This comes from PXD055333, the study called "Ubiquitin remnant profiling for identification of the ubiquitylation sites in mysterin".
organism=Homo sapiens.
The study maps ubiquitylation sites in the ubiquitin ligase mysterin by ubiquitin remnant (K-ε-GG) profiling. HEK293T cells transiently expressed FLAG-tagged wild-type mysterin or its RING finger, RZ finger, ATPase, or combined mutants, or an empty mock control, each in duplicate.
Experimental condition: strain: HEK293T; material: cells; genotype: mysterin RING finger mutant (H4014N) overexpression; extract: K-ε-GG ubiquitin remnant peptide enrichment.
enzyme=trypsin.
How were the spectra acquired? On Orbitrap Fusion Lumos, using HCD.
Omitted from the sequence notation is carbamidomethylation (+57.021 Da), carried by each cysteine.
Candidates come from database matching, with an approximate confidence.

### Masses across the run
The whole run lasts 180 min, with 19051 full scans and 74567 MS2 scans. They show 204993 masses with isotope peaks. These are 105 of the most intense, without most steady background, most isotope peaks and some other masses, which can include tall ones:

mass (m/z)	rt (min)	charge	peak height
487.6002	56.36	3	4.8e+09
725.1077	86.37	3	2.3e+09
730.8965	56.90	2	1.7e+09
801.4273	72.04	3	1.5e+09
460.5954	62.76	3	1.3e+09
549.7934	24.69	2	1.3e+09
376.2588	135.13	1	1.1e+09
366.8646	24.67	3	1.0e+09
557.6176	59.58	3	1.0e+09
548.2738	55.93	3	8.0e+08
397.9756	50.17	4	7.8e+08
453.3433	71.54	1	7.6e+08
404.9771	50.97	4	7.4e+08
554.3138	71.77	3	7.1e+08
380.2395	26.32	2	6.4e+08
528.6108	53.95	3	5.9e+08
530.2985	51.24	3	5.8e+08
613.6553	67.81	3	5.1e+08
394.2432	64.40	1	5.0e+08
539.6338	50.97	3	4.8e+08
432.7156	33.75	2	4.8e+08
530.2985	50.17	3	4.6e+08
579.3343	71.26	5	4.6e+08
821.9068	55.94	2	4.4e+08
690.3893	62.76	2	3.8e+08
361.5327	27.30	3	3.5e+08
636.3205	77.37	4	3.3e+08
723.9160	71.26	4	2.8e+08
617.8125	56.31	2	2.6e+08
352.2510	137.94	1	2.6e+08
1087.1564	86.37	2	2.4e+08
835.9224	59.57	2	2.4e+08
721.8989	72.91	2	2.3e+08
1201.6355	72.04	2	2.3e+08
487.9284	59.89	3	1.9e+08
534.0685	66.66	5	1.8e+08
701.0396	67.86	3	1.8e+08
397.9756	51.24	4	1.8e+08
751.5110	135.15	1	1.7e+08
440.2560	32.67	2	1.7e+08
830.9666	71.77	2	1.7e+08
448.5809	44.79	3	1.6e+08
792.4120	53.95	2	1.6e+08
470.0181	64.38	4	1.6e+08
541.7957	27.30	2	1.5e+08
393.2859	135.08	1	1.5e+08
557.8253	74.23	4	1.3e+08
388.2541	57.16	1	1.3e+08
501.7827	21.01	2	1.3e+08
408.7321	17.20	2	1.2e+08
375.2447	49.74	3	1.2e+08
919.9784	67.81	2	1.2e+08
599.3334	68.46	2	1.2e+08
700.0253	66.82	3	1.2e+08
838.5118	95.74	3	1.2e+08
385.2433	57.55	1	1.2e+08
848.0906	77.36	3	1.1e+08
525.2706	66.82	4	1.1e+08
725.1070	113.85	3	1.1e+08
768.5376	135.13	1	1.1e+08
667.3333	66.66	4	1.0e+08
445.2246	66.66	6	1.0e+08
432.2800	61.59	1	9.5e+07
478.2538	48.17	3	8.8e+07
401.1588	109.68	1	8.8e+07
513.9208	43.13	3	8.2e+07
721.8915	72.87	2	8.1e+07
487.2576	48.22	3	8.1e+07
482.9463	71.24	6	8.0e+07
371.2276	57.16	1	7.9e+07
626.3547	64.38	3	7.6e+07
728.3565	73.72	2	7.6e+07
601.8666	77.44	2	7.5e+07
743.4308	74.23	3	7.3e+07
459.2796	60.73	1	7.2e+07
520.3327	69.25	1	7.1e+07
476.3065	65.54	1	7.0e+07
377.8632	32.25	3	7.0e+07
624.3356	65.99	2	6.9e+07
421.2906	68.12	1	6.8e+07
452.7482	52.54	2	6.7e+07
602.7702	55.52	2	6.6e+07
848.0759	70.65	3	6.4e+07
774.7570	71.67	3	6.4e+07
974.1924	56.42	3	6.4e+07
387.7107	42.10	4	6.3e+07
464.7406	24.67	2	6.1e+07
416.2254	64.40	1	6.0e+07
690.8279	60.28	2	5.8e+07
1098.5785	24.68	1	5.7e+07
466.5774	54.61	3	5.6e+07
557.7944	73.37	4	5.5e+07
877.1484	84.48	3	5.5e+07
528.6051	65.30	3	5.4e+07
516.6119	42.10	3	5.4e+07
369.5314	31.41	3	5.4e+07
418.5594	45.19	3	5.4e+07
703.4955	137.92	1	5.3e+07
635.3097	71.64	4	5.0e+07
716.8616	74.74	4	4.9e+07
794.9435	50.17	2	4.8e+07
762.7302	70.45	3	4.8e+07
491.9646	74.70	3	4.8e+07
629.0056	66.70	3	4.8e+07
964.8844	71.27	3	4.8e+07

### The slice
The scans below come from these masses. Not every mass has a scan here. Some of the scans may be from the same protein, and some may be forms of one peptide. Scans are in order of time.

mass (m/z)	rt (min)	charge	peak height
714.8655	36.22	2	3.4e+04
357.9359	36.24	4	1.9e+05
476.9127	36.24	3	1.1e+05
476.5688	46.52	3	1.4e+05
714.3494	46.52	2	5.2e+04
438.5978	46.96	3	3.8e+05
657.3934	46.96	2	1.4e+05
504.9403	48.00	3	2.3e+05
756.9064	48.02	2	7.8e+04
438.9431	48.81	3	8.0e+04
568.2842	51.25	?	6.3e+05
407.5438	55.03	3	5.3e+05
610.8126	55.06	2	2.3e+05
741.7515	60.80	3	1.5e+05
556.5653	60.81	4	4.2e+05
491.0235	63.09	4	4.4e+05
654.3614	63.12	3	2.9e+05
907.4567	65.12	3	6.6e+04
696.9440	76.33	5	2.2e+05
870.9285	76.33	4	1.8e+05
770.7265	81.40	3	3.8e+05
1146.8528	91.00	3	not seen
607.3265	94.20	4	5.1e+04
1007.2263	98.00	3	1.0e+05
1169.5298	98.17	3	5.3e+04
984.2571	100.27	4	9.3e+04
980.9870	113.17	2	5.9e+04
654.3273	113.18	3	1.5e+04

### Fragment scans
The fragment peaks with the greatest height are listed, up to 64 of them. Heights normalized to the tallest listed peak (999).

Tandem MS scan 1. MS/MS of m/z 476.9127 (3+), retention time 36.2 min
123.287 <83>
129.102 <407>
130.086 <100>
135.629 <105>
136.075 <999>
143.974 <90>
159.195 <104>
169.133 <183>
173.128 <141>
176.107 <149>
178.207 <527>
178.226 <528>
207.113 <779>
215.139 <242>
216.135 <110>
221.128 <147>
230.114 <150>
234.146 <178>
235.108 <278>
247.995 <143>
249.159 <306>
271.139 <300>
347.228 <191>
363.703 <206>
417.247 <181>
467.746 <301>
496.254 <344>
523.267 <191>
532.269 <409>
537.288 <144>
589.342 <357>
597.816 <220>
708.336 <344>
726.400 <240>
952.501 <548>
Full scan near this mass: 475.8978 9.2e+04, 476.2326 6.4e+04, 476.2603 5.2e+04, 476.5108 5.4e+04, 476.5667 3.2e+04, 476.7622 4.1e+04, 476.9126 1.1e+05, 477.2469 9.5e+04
Sequences that fit:
* AYLEPEHTK(gg)AR	0.90
Source protein: MOB kinase activator 2 (MOB2, Q70IA6)
Fragment annotation: imm(Y) 136.075; a2 207.113; y7 952.501; y8-H2O^2 532.269; y4 589.342; y7-H2O^2 467.746; b2 235.108; y5 726.400; y9^2 597.816; y5^2 363.703

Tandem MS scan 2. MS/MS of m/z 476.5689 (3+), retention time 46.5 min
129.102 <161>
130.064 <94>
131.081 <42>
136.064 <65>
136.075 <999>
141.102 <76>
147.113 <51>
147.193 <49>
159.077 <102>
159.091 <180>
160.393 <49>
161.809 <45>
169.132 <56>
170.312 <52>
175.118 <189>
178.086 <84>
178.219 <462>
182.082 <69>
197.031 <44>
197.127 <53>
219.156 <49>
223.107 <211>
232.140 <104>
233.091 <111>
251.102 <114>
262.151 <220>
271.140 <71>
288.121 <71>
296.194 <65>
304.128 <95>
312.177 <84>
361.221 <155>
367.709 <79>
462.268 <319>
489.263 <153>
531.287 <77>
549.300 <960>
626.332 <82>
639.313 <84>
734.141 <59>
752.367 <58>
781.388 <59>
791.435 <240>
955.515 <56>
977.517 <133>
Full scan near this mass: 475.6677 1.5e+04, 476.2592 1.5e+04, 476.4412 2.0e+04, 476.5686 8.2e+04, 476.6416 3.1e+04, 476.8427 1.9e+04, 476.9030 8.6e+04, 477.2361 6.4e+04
Sequences that fit:
* YSAEWK(gg)STVSR	0.99
Source protein: Isoleucine--tRNA ligase, cytoplasmic (IARS1, P41252)
Fragment annotation: imm(Y) 136.075; y5 549.300; y4 462.268; y6 791.435; y2 262.151; a2 223.107; y1 175.118; imm(W) 159.091; y3 361.221; y7^2 489.263; y7 977.517; b2 251.102; b2-H2O 233.091; SA internal 159.077; b3-H2O 304.128; y5-H2O 531.287; SAE internal 288.121; SA-CO internal 131.081

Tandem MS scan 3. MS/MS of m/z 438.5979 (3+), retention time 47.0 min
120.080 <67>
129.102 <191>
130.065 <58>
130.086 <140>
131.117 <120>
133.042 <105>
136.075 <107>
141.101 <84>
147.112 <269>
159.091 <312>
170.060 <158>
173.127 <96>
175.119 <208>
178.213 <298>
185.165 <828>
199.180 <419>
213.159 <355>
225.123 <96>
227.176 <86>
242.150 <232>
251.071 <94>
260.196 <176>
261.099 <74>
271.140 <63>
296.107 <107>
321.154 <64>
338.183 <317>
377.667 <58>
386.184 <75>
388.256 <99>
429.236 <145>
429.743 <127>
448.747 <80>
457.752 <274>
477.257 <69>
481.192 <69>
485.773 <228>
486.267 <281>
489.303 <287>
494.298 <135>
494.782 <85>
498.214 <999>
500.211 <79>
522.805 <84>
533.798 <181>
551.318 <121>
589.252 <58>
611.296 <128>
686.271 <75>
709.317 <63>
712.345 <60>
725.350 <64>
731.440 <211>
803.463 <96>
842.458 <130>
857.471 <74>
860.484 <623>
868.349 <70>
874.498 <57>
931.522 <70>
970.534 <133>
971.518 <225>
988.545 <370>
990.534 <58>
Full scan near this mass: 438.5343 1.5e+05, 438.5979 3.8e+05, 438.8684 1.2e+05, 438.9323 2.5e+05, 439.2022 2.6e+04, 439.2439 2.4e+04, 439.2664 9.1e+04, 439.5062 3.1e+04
Sequences that fit:
* VLIQEK(gg)TQLK	0.99
Source protein: Isoleucine--tRNA ligase, cytoplasmic (IARS1, P41252)
Fragment annotation: a2 185.165; y6 860.484; LI-CO internal 199.180; y7 988.545; b2 213.159; y4 489.303; y7-NH3^2 486.267; y1 147.112; IQ internal 242.150; y7-H2O^2 485.773; y7-NH3 971.518; y5 731.440; y1-H2O 129.102; y2 260.196; y1-NH3 130.086; y7-H2O 970.534; y8^2 551.318; y3 388.256; LI internal 227.176; y7^2 494.782

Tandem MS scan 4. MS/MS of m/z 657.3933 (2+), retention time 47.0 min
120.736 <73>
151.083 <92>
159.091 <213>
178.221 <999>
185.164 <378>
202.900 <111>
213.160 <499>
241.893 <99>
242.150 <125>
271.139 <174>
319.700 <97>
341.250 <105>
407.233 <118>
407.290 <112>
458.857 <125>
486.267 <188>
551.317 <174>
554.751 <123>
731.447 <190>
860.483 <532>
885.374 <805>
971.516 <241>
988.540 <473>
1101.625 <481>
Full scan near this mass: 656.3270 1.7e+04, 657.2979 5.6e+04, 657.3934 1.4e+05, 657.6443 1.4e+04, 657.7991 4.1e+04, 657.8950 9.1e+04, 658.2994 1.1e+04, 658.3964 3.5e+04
The same neutral mass as scan 3, at another charge and at about the same time. The peaks in common include that scan's b2, y5, y6, y7 and y8^2.
Sequences that fit:
* VLIQEK(gg)TQLK	0.65
* VLIQEKTQLK(gg)	0.20
Source protein: Isoleucine--tRNA ligase, cytoplasmic (IARS1, P41252)
Fragment annotation for the leading candidate: y6 860.483; b2 213.160; y8 1101.625; y7 988.540; a2 185.164; y7-NH3 971.516; y5 731.447; y7-NH3^2 486.267; y8^2 551.317; IQ internal 242.150

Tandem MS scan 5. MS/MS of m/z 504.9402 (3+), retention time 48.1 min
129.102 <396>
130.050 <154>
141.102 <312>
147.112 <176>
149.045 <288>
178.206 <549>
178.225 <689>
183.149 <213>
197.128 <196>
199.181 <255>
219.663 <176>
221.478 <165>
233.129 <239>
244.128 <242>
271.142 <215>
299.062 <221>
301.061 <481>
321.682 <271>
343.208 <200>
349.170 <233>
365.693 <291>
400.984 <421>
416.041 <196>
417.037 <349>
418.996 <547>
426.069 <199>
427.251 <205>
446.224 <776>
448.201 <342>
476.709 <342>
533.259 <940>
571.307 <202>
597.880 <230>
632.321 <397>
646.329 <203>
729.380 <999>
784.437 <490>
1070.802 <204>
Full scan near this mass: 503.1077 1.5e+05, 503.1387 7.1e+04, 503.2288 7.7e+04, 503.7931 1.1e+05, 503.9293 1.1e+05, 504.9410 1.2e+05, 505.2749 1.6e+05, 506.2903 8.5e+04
Sequences that fit:
* APLK(gg)PYPVSPSDK	0.99
Source protein: Isoleucine--tRNA ligase, cytoplasmic (IARS1, P41252)
Fragment annotation: y7 729.380; y5 533.259; y4 446.224; b6 784.437; y6 632.321; y1-H2O 129.102; a2 141.102; y2-H2O 244.128; y3 349.170; y1 147.112

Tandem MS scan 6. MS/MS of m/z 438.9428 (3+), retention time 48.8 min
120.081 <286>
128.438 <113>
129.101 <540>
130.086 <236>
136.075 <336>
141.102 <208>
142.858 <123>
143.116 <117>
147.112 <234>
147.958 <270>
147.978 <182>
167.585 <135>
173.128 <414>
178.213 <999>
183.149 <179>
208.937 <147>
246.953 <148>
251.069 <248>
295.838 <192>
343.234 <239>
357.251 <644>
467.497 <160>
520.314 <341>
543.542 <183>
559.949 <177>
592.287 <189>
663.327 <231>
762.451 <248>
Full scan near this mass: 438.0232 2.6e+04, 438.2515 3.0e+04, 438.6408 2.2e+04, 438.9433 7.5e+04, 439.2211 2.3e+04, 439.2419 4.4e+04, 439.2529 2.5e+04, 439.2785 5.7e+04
Sequences that fit:
* KTIPIK(gg)YPLK	0.99
Source protein: Isoleucine--tRNA ligase, cytoplasmic (IARS1, P41252)
Fragment annotation: y3 357.251; y1-H2O 129.101; y4 520.314; imm(Y) 136.075; y5 762.451; b3 343.234; y1-NH3 130.086; y1 147.112

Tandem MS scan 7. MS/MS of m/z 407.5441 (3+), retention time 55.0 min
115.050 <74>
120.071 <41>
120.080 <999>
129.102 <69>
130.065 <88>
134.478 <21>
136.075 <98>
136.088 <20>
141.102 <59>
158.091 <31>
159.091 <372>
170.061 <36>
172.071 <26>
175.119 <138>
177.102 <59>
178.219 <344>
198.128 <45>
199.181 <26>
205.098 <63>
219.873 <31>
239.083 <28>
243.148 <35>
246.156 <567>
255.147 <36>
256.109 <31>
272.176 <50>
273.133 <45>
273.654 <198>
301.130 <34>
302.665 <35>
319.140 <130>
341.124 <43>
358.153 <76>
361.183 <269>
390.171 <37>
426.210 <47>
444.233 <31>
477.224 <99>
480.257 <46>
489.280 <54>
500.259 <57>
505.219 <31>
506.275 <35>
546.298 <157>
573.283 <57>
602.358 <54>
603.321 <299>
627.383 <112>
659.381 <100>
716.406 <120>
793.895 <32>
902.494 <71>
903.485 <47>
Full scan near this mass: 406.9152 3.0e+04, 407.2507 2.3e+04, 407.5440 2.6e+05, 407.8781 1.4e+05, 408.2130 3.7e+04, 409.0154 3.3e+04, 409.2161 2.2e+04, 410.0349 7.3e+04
Sequences that fit:
* FGNWLK(gg)DAR	0.99
Source protein: Isoleucine--tRNA ligase, cytoplasmic (IARS1, P41252)
Fragment annotation: imm(F) 120.080; y2 246.156; imm(W) 159.091; y4 603.321; y3 361.183; y1 175.119; b3 319.140; y5 716.406; a4 477.224; GNW internal 358.153; b2 205.098; a2 177.102; y7-NH3^2 500.259; b3-H2O 301.130; b4 505.219; y1-NH3 158.091; GN internal 172.071

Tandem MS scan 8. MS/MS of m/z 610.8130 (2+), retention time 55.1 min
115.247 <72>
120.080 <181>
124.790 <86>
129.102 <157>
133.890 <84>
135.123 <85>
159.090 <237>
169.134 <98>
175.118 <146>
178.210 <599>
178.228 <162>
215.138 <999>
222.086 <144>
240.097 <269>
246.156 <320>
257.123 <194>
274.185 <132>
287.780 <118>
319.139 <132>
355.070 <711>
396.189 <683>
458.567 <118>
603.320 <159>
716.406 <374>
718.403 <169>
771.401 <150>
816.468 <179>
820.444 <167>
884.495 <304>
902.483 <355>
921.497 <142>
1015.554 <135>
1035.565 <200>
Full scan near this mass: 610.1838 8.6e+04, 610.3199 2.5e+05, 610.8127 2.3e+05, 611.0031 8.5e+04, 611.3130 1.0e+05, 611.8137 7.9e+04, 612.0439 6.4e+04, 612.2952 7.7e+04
The same neutral mass as scan 7, in a different charge state and at about the same time. The peaks in common include that scan's b3, y1, y2, y4 and y5.
Sequences that fit:
* FGNWLK(gg)DAR	0.99
Source protein: Isoleucine--tRNA ligase, cytoplasmic (IARS1, P41252)
Fragment annotation: y5 716.406; y6 902.483; y2 246.156; imm(W) 159.090; imm(F) 120.080; y4 603.320; y1 175.118; b3 319.139

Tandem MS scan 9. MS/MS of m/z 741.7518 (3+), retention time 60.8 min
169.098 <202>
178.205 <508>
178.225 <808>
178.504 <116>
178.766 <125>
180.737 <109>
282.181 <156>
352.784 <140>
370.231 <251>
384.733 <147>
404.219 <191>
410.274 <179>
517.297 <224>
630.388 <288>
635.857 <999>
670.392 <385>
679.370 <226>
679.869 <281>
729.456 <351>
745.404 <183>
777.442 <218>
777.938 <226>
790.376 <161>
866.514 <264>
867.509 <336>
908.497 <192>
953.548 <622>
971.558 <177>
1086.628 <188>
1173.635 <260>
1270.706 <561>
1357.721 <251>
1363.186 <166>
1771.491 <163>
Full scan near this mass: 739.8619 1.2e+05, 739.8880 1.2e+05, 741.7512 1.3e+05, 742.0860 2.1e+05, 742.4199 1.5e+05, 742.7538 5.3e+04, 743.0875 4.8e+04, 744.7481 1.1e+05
Sequences that fit:
* APLKPYPVSPSDK(gg)VLIQEK	0.99
Source protein: Isoleucine--tRNA ligase, cytoplasmic (IARS1, P41252)
Fragment annotation: y10^2 635.857; b9 953.548; y10 1270.706; b6 670.392; y6 729.456; y5 630.388; y11^2 iso1 679.869; b8 866.514; y9 1173.635; y11 1357.721; y13^2 iso1 777.938; y11^2 679.370; y4 517.297; y13^2 777.442; b2 169.098; y3 404.219; y8 1086.628; b4 410.274; b3 282.181

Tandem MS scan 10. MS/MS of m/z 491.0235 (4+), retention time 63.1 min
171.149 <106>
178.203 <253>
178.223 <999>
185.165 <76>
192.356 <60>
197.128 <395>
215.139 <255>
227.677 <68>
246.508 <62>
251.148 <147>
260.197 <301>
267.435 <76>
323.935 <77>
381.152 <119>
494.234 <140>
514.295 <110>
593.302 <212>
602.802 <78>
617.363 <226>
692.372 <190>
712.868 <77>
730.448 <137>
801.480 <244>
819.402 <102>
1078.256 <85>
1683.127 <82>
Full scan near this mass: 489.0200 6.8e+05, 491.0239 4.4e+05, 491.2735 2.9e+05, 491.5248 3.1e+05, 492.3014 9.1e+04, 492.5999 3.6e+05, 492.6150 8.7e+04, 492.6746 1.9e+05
Sequences that fit:
* EIVVIHQDPEALK(gg)DIK	0.90
Source protein: Isoleucine--tRNA ligase, cytoplasmic (IARS1, P41252)
Fragment annotation: y2 260.197; a2 215.139; y6 801.480; y4 617.363; IHQD internal 494.234; y5 730.448; HQD internal 381.152; y8^2 514.295

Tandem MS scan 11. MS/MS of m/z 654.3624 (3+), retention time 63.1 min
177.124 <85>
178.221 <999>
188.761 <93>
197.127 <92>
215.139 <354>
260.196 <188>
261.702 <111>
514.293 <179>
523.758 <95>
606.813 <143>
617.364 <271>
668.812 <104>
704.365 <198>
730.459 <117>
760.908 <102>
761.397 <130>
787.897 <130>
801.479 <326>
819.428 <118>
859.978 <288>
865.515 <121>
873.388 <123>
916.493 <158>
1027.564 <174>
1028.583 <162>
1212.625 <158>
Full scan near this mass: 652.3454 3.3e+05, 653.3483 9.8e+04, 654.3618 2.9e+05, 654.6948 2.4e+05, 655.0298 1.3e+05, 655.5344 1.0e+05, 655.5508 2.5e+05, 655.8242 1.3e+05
The same neutral mass as scan 10, in a different charge state and at about the same time. Shared peaks include that scan's y2, y4, y6 and y8^2.
Sequences that fit:
* EIVVIHQDPEALK(gg)DIK	0.99
Source protein: Isoleucine--tRNA ligase, cytoplasmic (IARS1, P41252)
Fragment annotation: a2 215.139; y6 801.479; y14^2 859.978; y4 617.364; y11^2 704.365; y2 260.196; y8^2 514.293; b8-H2O 916.493; y12^2 760.908

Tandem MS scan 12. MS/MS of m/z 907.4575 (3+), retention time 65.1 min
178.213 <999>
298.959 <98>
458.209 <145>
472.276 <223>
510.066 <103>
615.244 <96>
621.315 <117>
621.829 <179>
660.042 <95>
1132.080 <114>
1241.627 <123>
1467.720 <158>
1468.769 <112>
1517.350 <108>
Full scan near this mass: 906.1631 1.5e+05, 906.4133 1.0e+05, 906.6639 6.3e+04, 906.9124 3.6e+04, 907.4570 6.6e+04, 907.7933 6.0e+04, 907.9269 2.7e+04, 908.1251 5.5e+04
Sequences that fit:
* SPICPALSGK(gg)GAPEPGTQDASIPVEK	0.60
Source protein: NAD-dependent protein deacylase sirtuin-5, mitochondrial (SIRT5, Q9NXA8), if the peptide is right
Fragment annotation: y4 472.276; y14 1467.720; b4 458.209; y12 1241.627; y12^2 621.315; y22^2 1132.080

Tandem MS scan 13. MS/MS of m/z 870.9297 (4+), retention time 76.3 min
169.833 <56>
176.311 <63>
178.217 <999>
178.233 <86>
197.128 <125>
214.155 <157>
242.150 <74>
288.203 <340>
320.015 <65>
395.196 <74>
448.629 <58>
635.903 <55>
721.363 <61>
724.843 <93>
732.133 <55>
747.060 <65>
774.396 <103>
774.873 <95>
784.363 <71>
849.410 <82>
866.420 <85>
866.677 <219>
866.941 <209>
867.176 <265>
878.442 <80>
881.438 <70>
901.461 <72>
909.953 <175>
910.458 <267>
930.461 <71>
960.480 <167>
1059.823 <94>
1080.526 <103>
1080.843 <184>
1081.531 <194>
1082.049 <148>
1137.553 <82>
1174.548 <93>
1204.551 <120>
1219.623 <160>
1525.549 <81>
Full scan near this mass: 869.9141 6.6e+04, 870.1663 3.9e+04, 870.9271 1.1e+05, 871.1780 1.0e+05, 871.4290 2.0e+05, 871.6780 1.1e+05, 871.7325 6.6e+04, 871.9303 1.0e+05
Sequences that fit:
* QLSSEELEQFQK(gg)TGTIVVEGHELHDEDIR	0.90
Source protein: Isoleucine--tRNA ligase, cytoplasmic (IARS1, P41252)
Fragment annotation: y2 288.203; y16^2 iso1 910.458; parent-NH3^4 866.677; y18^2 1081.531; y16^2 909.953; y17^2 960.480; a2 214.155; y27^3 1080.526; y12^2 724.843; b10-NH3 1174.548; parent-H2O^4 866.420; b2 242.150; y6 784.363; y15^2 881.438; y18^3 721.363

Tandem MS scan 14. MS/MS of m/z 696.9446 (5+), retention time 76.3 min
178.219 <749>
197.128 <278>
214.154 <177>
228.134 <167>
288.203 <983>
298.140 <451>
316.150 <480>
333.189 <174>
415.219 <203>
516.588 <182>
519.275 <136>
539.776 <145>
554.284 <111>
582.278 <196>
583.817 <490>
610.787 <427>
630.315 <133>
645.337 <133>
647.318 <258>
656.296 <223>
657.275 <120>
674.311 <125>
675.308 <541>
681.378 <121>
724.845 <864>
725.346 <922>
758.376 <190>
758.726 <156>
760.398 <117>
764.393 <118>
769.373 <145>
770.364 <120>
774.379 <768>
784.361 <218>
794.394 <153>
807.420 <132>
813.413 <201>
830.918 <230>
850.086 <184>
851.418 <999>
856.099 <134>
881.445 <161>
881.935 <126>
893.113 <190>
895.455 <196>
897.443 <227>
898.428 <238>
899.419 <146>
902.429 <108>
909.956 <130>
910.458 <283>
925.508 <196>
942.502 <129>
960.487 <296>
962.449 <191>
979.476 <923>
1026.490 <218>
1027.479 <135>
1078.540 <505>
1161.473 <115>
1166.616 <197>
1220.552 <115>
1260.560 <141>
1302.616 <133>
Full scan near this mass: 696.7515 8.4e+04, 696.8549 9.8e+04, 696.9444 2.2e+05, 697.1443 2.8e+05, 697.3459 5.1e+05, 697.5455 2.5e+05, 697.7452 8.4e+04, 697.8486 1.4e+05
Same neutral mass as scan 13, at another charge and at about the same time. Recurring here: scan 13's y2, y6, y12^2, y15^2, y16^2 and y17^2.
Sequences that fit:
* QLSSEELEQFQK(gg)TGTIVVEGHELHDEDIR	0.99
Source protein: Isoleucine--tRNA ligase, cytoplasmic (IARS1, P41252)
Fragment annotation: b14-H2O^2 851.418; y2 288.203; y24^3 979.476; y12^2 iso1 725.346; y12^2 724.845; y13^2 774.379; y11^2 675.308; y10^2 610.787; y17^2 960.487; b8-H2O 898.428; y14^2 830.918; y7 897.443; b6-H2O 656.296; y8 1026.490; y6 784.361; y9^2 582.278; y13^3 516.588; a2 214.154; y15^2 881.445; b7-H2O 769.373; y16^2 909.956; b7-NH3 770.364; b6-NH3 657.275; y14^3 554.284; b15-NH3^2 902.429

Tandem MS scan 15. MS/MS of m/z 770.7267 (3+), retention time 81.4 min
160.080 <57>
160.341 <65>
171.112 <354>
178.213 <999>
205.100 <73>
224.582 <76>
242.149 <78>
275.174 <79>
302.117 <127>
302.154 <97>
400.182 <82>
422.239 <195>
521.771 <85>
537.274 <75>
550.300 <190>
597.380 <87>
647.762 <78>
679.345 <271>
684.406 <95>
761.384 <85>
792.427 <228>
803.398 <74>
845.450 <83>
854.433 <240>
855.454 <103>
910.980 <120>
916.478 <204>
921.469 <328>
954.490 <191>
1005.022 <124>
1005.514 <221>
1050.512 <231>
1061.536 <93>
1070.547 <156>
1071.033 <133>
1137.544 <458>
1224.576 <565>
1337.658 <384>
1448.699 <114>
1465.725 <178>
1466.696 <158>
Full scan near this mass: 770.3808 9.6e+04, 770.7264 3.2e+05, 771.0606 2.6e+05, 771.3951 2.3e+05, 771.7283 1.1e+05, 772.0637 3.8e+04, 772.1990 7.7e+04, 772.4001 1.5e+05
Sequences that fit:
* AVMTSIK(gg)QLSSEELEQFQK	0.99
Source protein: Isoleucine--tRNA ligase, cytoplasmic (IARS1, P41252)
Fragment annotation: y10 1224.576; y9 1137.544; y11 1337.658; b2 171.112; y7 921.469; y5 679.345; y13^2 854.433; y8 1050.512; y6 792.427; y3 422.239; y15^2 954.490; y4 550.300; y12 1465.725; y17^2 1070.547; y16^2 1005.022; y14^2 910.980; y12-NH3 1448.699; b3 302.154; y17-H2O^2 1061.536; b7 845.450; y2 275.174; QL internal 242.149

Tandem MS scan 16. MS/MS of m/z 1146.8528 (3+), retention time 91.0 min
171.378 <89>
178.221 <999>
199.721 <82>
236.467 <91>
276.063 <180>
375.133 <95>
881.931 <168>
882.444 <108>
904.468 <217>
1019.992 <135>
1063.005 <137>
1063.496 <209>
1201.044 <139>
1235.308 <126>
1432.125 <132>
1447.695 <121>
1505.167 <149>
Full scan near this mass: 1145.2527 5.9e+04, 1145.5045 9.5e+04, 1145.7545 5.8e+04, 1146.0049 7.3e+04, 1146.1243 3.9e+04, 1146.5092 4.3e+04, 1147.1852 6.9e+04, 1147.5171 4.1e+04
Sequences that fit:
* ISEVFDCWFESGSMPYAQVHYPFENK(gg)R selected as M+1	0.60
Source protein: Isoleucine--tRNA ligase, cytoplasmic (IARS1, P41252), if the peptide is right
Fragment annotation: y6 904.468; y23^2 1505.167; y17^2 1063.005

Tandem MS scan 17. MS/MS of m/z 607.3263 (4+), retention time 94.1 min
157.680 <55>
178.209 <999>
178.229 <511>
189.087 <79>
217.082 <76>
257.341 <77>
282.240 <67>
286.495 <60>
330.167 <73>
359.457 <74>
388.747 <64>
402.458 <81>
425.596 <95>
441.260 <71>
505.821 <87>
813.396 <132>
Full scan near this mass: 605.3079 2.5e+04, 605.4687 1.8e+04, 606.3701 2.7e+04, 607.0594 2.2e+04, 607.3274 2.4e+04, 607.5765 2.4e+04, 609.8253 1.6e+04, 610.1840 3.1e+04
Sequences that fit:
* SEILMSLQK(gg)VLSGLGGAAASSHR	0.60
Source protein: HEAT repeat-containing protein 5B (HEATR5B, Q9P2D3), if the peptide is right
Fragment annotation: y9 813.396; a2 189.087; b2 217.082; b3 330.167

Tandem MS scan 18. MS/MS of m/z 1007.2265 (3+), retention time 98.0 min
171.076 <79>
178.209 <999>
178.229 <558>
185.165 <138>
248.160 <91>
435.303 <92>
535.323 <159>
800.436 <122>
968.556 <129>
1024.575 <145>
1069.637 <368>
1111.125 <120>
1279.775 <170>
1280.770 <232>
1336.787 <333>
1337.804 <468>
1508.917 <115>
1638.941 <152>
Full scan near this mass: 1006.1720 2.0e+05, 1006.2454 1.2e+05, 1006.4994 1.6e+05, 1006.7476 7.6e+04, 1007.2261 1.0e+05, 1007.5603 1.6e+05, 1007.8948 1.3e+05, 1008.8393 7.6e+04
Sequences that fit:
* IVSWSQVGVEPSIMGIGPIPAIK(gg)QAVTK	0.55
Source protein: Acetyl-CoA acetyltransferase, cytosolic (ACAT2, Q9BWD1), if the peptide is right
Fragment annotation: y9 1069.637; y12 1336.787; y11 iso1 1280.770; y11 1279.775; y9^2 535.323; a2 185.165; b7 800.436; y2 248.160

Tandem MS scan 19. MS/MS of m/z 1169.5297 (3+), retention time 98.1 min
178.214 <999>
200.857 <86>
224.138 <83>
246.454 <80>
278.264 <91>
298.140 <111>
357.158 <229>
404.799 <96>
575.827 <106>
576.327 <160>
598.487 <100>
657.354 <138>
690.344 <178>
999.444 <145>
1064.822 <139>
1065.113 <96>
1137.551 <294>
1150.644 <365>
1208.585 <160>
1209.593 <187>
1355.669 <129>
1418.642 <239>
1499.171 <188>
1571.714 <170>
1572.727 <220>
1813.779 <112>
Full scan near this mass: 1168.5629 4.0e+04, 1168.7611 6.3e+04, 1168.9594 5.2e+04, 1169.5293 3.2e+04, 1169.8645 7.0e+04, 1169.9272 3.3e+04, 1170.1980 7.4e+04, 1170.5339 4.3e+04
Sequences that fit:
* DSLPVCPVDASGCFTTEVTDFAGQYVK(gg)DADK	0.55
* DSLPVCPVDASGCFTTEVTDFAGQYVKDADK(gg)	0.05
Source protein: Isoleucine--tRNA ligase, cytoplasmic (IARS1, P41252), if the peptide is right
Fragment annotation for the leading candidate: y9 1137.551; PVC internal 357.158; y13 iso1 1572.727; y10 iso1 1209.593; y5 690.344; y13 1571.714; y10 1208.585; y11 1355.669; b3-H2O 298.140

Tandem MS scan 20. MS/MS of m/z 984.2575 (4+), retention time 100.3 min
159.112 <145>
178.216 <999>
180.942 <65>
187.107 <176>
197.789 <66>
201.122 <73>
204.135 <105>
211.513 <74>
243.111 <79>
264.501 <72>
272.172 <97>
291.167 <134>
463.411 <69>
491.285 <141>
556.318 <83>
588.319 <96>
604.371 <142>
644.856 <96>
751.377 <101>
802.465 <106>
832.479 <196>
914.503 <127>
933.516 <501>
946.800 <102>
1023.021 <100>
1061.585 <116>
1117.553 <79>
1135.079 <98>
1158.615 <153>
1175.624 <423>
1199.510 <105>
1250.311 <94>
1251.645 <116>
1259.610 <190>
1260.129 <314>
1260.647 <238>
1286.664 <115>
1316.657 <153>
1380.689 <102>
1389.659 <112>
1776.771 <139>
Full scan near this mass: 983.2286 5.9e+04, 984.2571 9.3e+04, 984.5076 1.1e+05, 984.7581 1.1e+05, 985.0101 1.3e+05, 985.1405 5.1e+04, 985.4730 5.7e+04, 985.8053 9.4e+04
Sequences that fit:
* SVVTSIFGVK(gg)NTELAVFHDETEIQNQTDLLSLSGK	0.90
Source protein: Isoleucine--tRNA ligase, cytoplasmic (IARS1, P41252)
Fragment annotation: y9 933.516; y11 1175.624; y8 832.479; b22^2 1259.610; b2 187.107; y11-NH3 1158.615; a2 159.112; y6 604.371; y5 491.285; y3 291.167; y10 1061.585; y12-NH3 1286.664; y2 204.135; y11^2 588.319; QN internal 243.111; VT internal 201.122

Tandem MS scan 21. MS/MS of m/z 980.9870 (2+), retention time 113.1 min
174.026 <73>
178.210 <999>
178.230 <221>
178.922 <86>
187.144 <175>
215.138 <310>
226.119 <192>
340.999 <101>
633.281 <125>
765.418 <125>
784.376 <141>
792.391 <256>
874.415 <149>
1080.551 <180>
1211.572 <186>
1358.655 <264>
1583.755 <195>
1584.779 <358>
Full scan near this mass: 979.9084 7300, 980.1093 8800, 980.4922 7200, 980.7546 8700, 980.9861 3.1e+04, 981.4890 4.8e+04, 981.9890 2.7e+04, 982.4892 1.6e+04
Sequences that fit:
* TLYPQFMESVWWVFK	0.90
Source protein: Isoleucine--tRNA ligase, cytoplasmic (IARS1, P41252)
Fragment annotation: b2 215.138; y10 1358.655; y12^2 792.391; y12 1583.755; PQ internal 226.119; y9 1211.572; y8 1080.551; a2 187.144; y5 765.418

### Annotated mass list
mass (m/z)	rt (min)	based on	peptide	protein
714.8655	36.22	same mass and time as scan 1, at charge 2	AYLEPEHTK(gg)AR	MOB2
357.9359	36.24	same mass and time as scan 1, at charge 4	AYLEPEHTK(gg)AR	MOB2
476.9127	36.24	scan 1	AYLEPEHTK(gg)AR	MOB2
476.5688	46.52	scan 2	YSAEWK(gg)STVSR	IARS1
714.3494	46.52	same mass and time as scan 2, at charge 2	YSAEWK(gg)STVSR	IARS1
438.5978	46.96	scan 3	VLIQEK(gg)TQLK	IARS1
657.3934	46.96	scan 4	VLIQEK(gg)TQLK (site uncertain)	IARS1
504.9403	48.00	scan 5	APLK(gg)PYPVSPSDK	IARS1
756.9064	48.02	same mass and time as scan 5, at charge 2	APLK(gg)PYPVSPSDK	IARS1
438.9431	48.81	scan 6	KTIPIK(gg)YPLK	IARS1
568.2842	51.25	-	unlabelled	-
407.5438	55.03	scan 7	FGNWLK(gg)DAR	IARS1
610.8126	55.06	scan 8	FGNWLK(gg)DAR	IARS1
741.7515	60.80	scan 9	APLKPYPVSPSDK(gg)VLIQEK	IARS1
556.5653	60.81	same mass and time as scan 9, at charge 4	APLKPYPVSPSDK(gg)VLIQEK	IARS1
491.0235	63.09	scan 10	EIVVIHQDPEALK(gg)DIK	IARS1
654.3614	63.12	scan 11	EIVVIHQDPEALK(gg)DIK	IARS1
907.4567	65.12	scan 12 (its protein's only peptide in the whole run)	SPICPALSGK(gg)GAPEPGTQDASIPVEK (uncertain)	SIRT5, if the peptide is right (rests on one peptide)
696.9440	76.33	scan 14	QLSSEELEQFQK(gg)TGTIVVEGHELHDEDIR	IARS1
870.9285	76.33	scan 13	QLSSEELEQFQK(gg)TGTIVVEGHELHDEDIR	IARS1
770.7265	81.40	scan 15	AVMTSIK(gg)QLSSEELEQFQK	IARS1
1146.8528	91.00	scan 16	ISEVFDCWFESGSMPYAQVHYPFENK(gg)R selected as M+1 (uncertain)	IARS1, if the peptide is right
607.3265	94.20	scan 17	SEILMSLQK(gg)VLSGLGGAAASSHR (uncertain)	HEATR5B, if the peptide is right
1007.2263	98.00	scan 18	IVSWSQVGVEPSIMGIGPIPAIK(gg)QAVTK (uncertain)	ACAT2, if the peptide is right
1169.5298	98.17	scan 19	DSLPVCPVDASGCFTTEVTDFAGQYVK(gg)DADK (uncertain)	IARS1, if the peptide is right
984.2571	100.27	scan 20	SVVTSIFGVK(gg)NTELAVFHDETEIQNQTDLLSLSGK	IARS1
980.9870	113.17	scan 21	TLYPQFMESVWWVFK	IARS1
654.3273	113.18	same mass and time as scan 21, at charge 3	TLYPQFMESVWWVFK	IARS1

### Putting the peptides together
- Scans 2, 3, 4, 5, 6, 7, 8, 9, 10, 11, 13, 14, 15, 20 and 21: 11 peptides of Isoleucine--tRNA ligase, cytoplasmic (IARS1, P41252). These scans cover residues 127-137, 150-164, 445-453, 839-864, 911-946, 1039-1061 and 1116-1150 of its 1262 residues. Scans 16 and 19 may belong here too.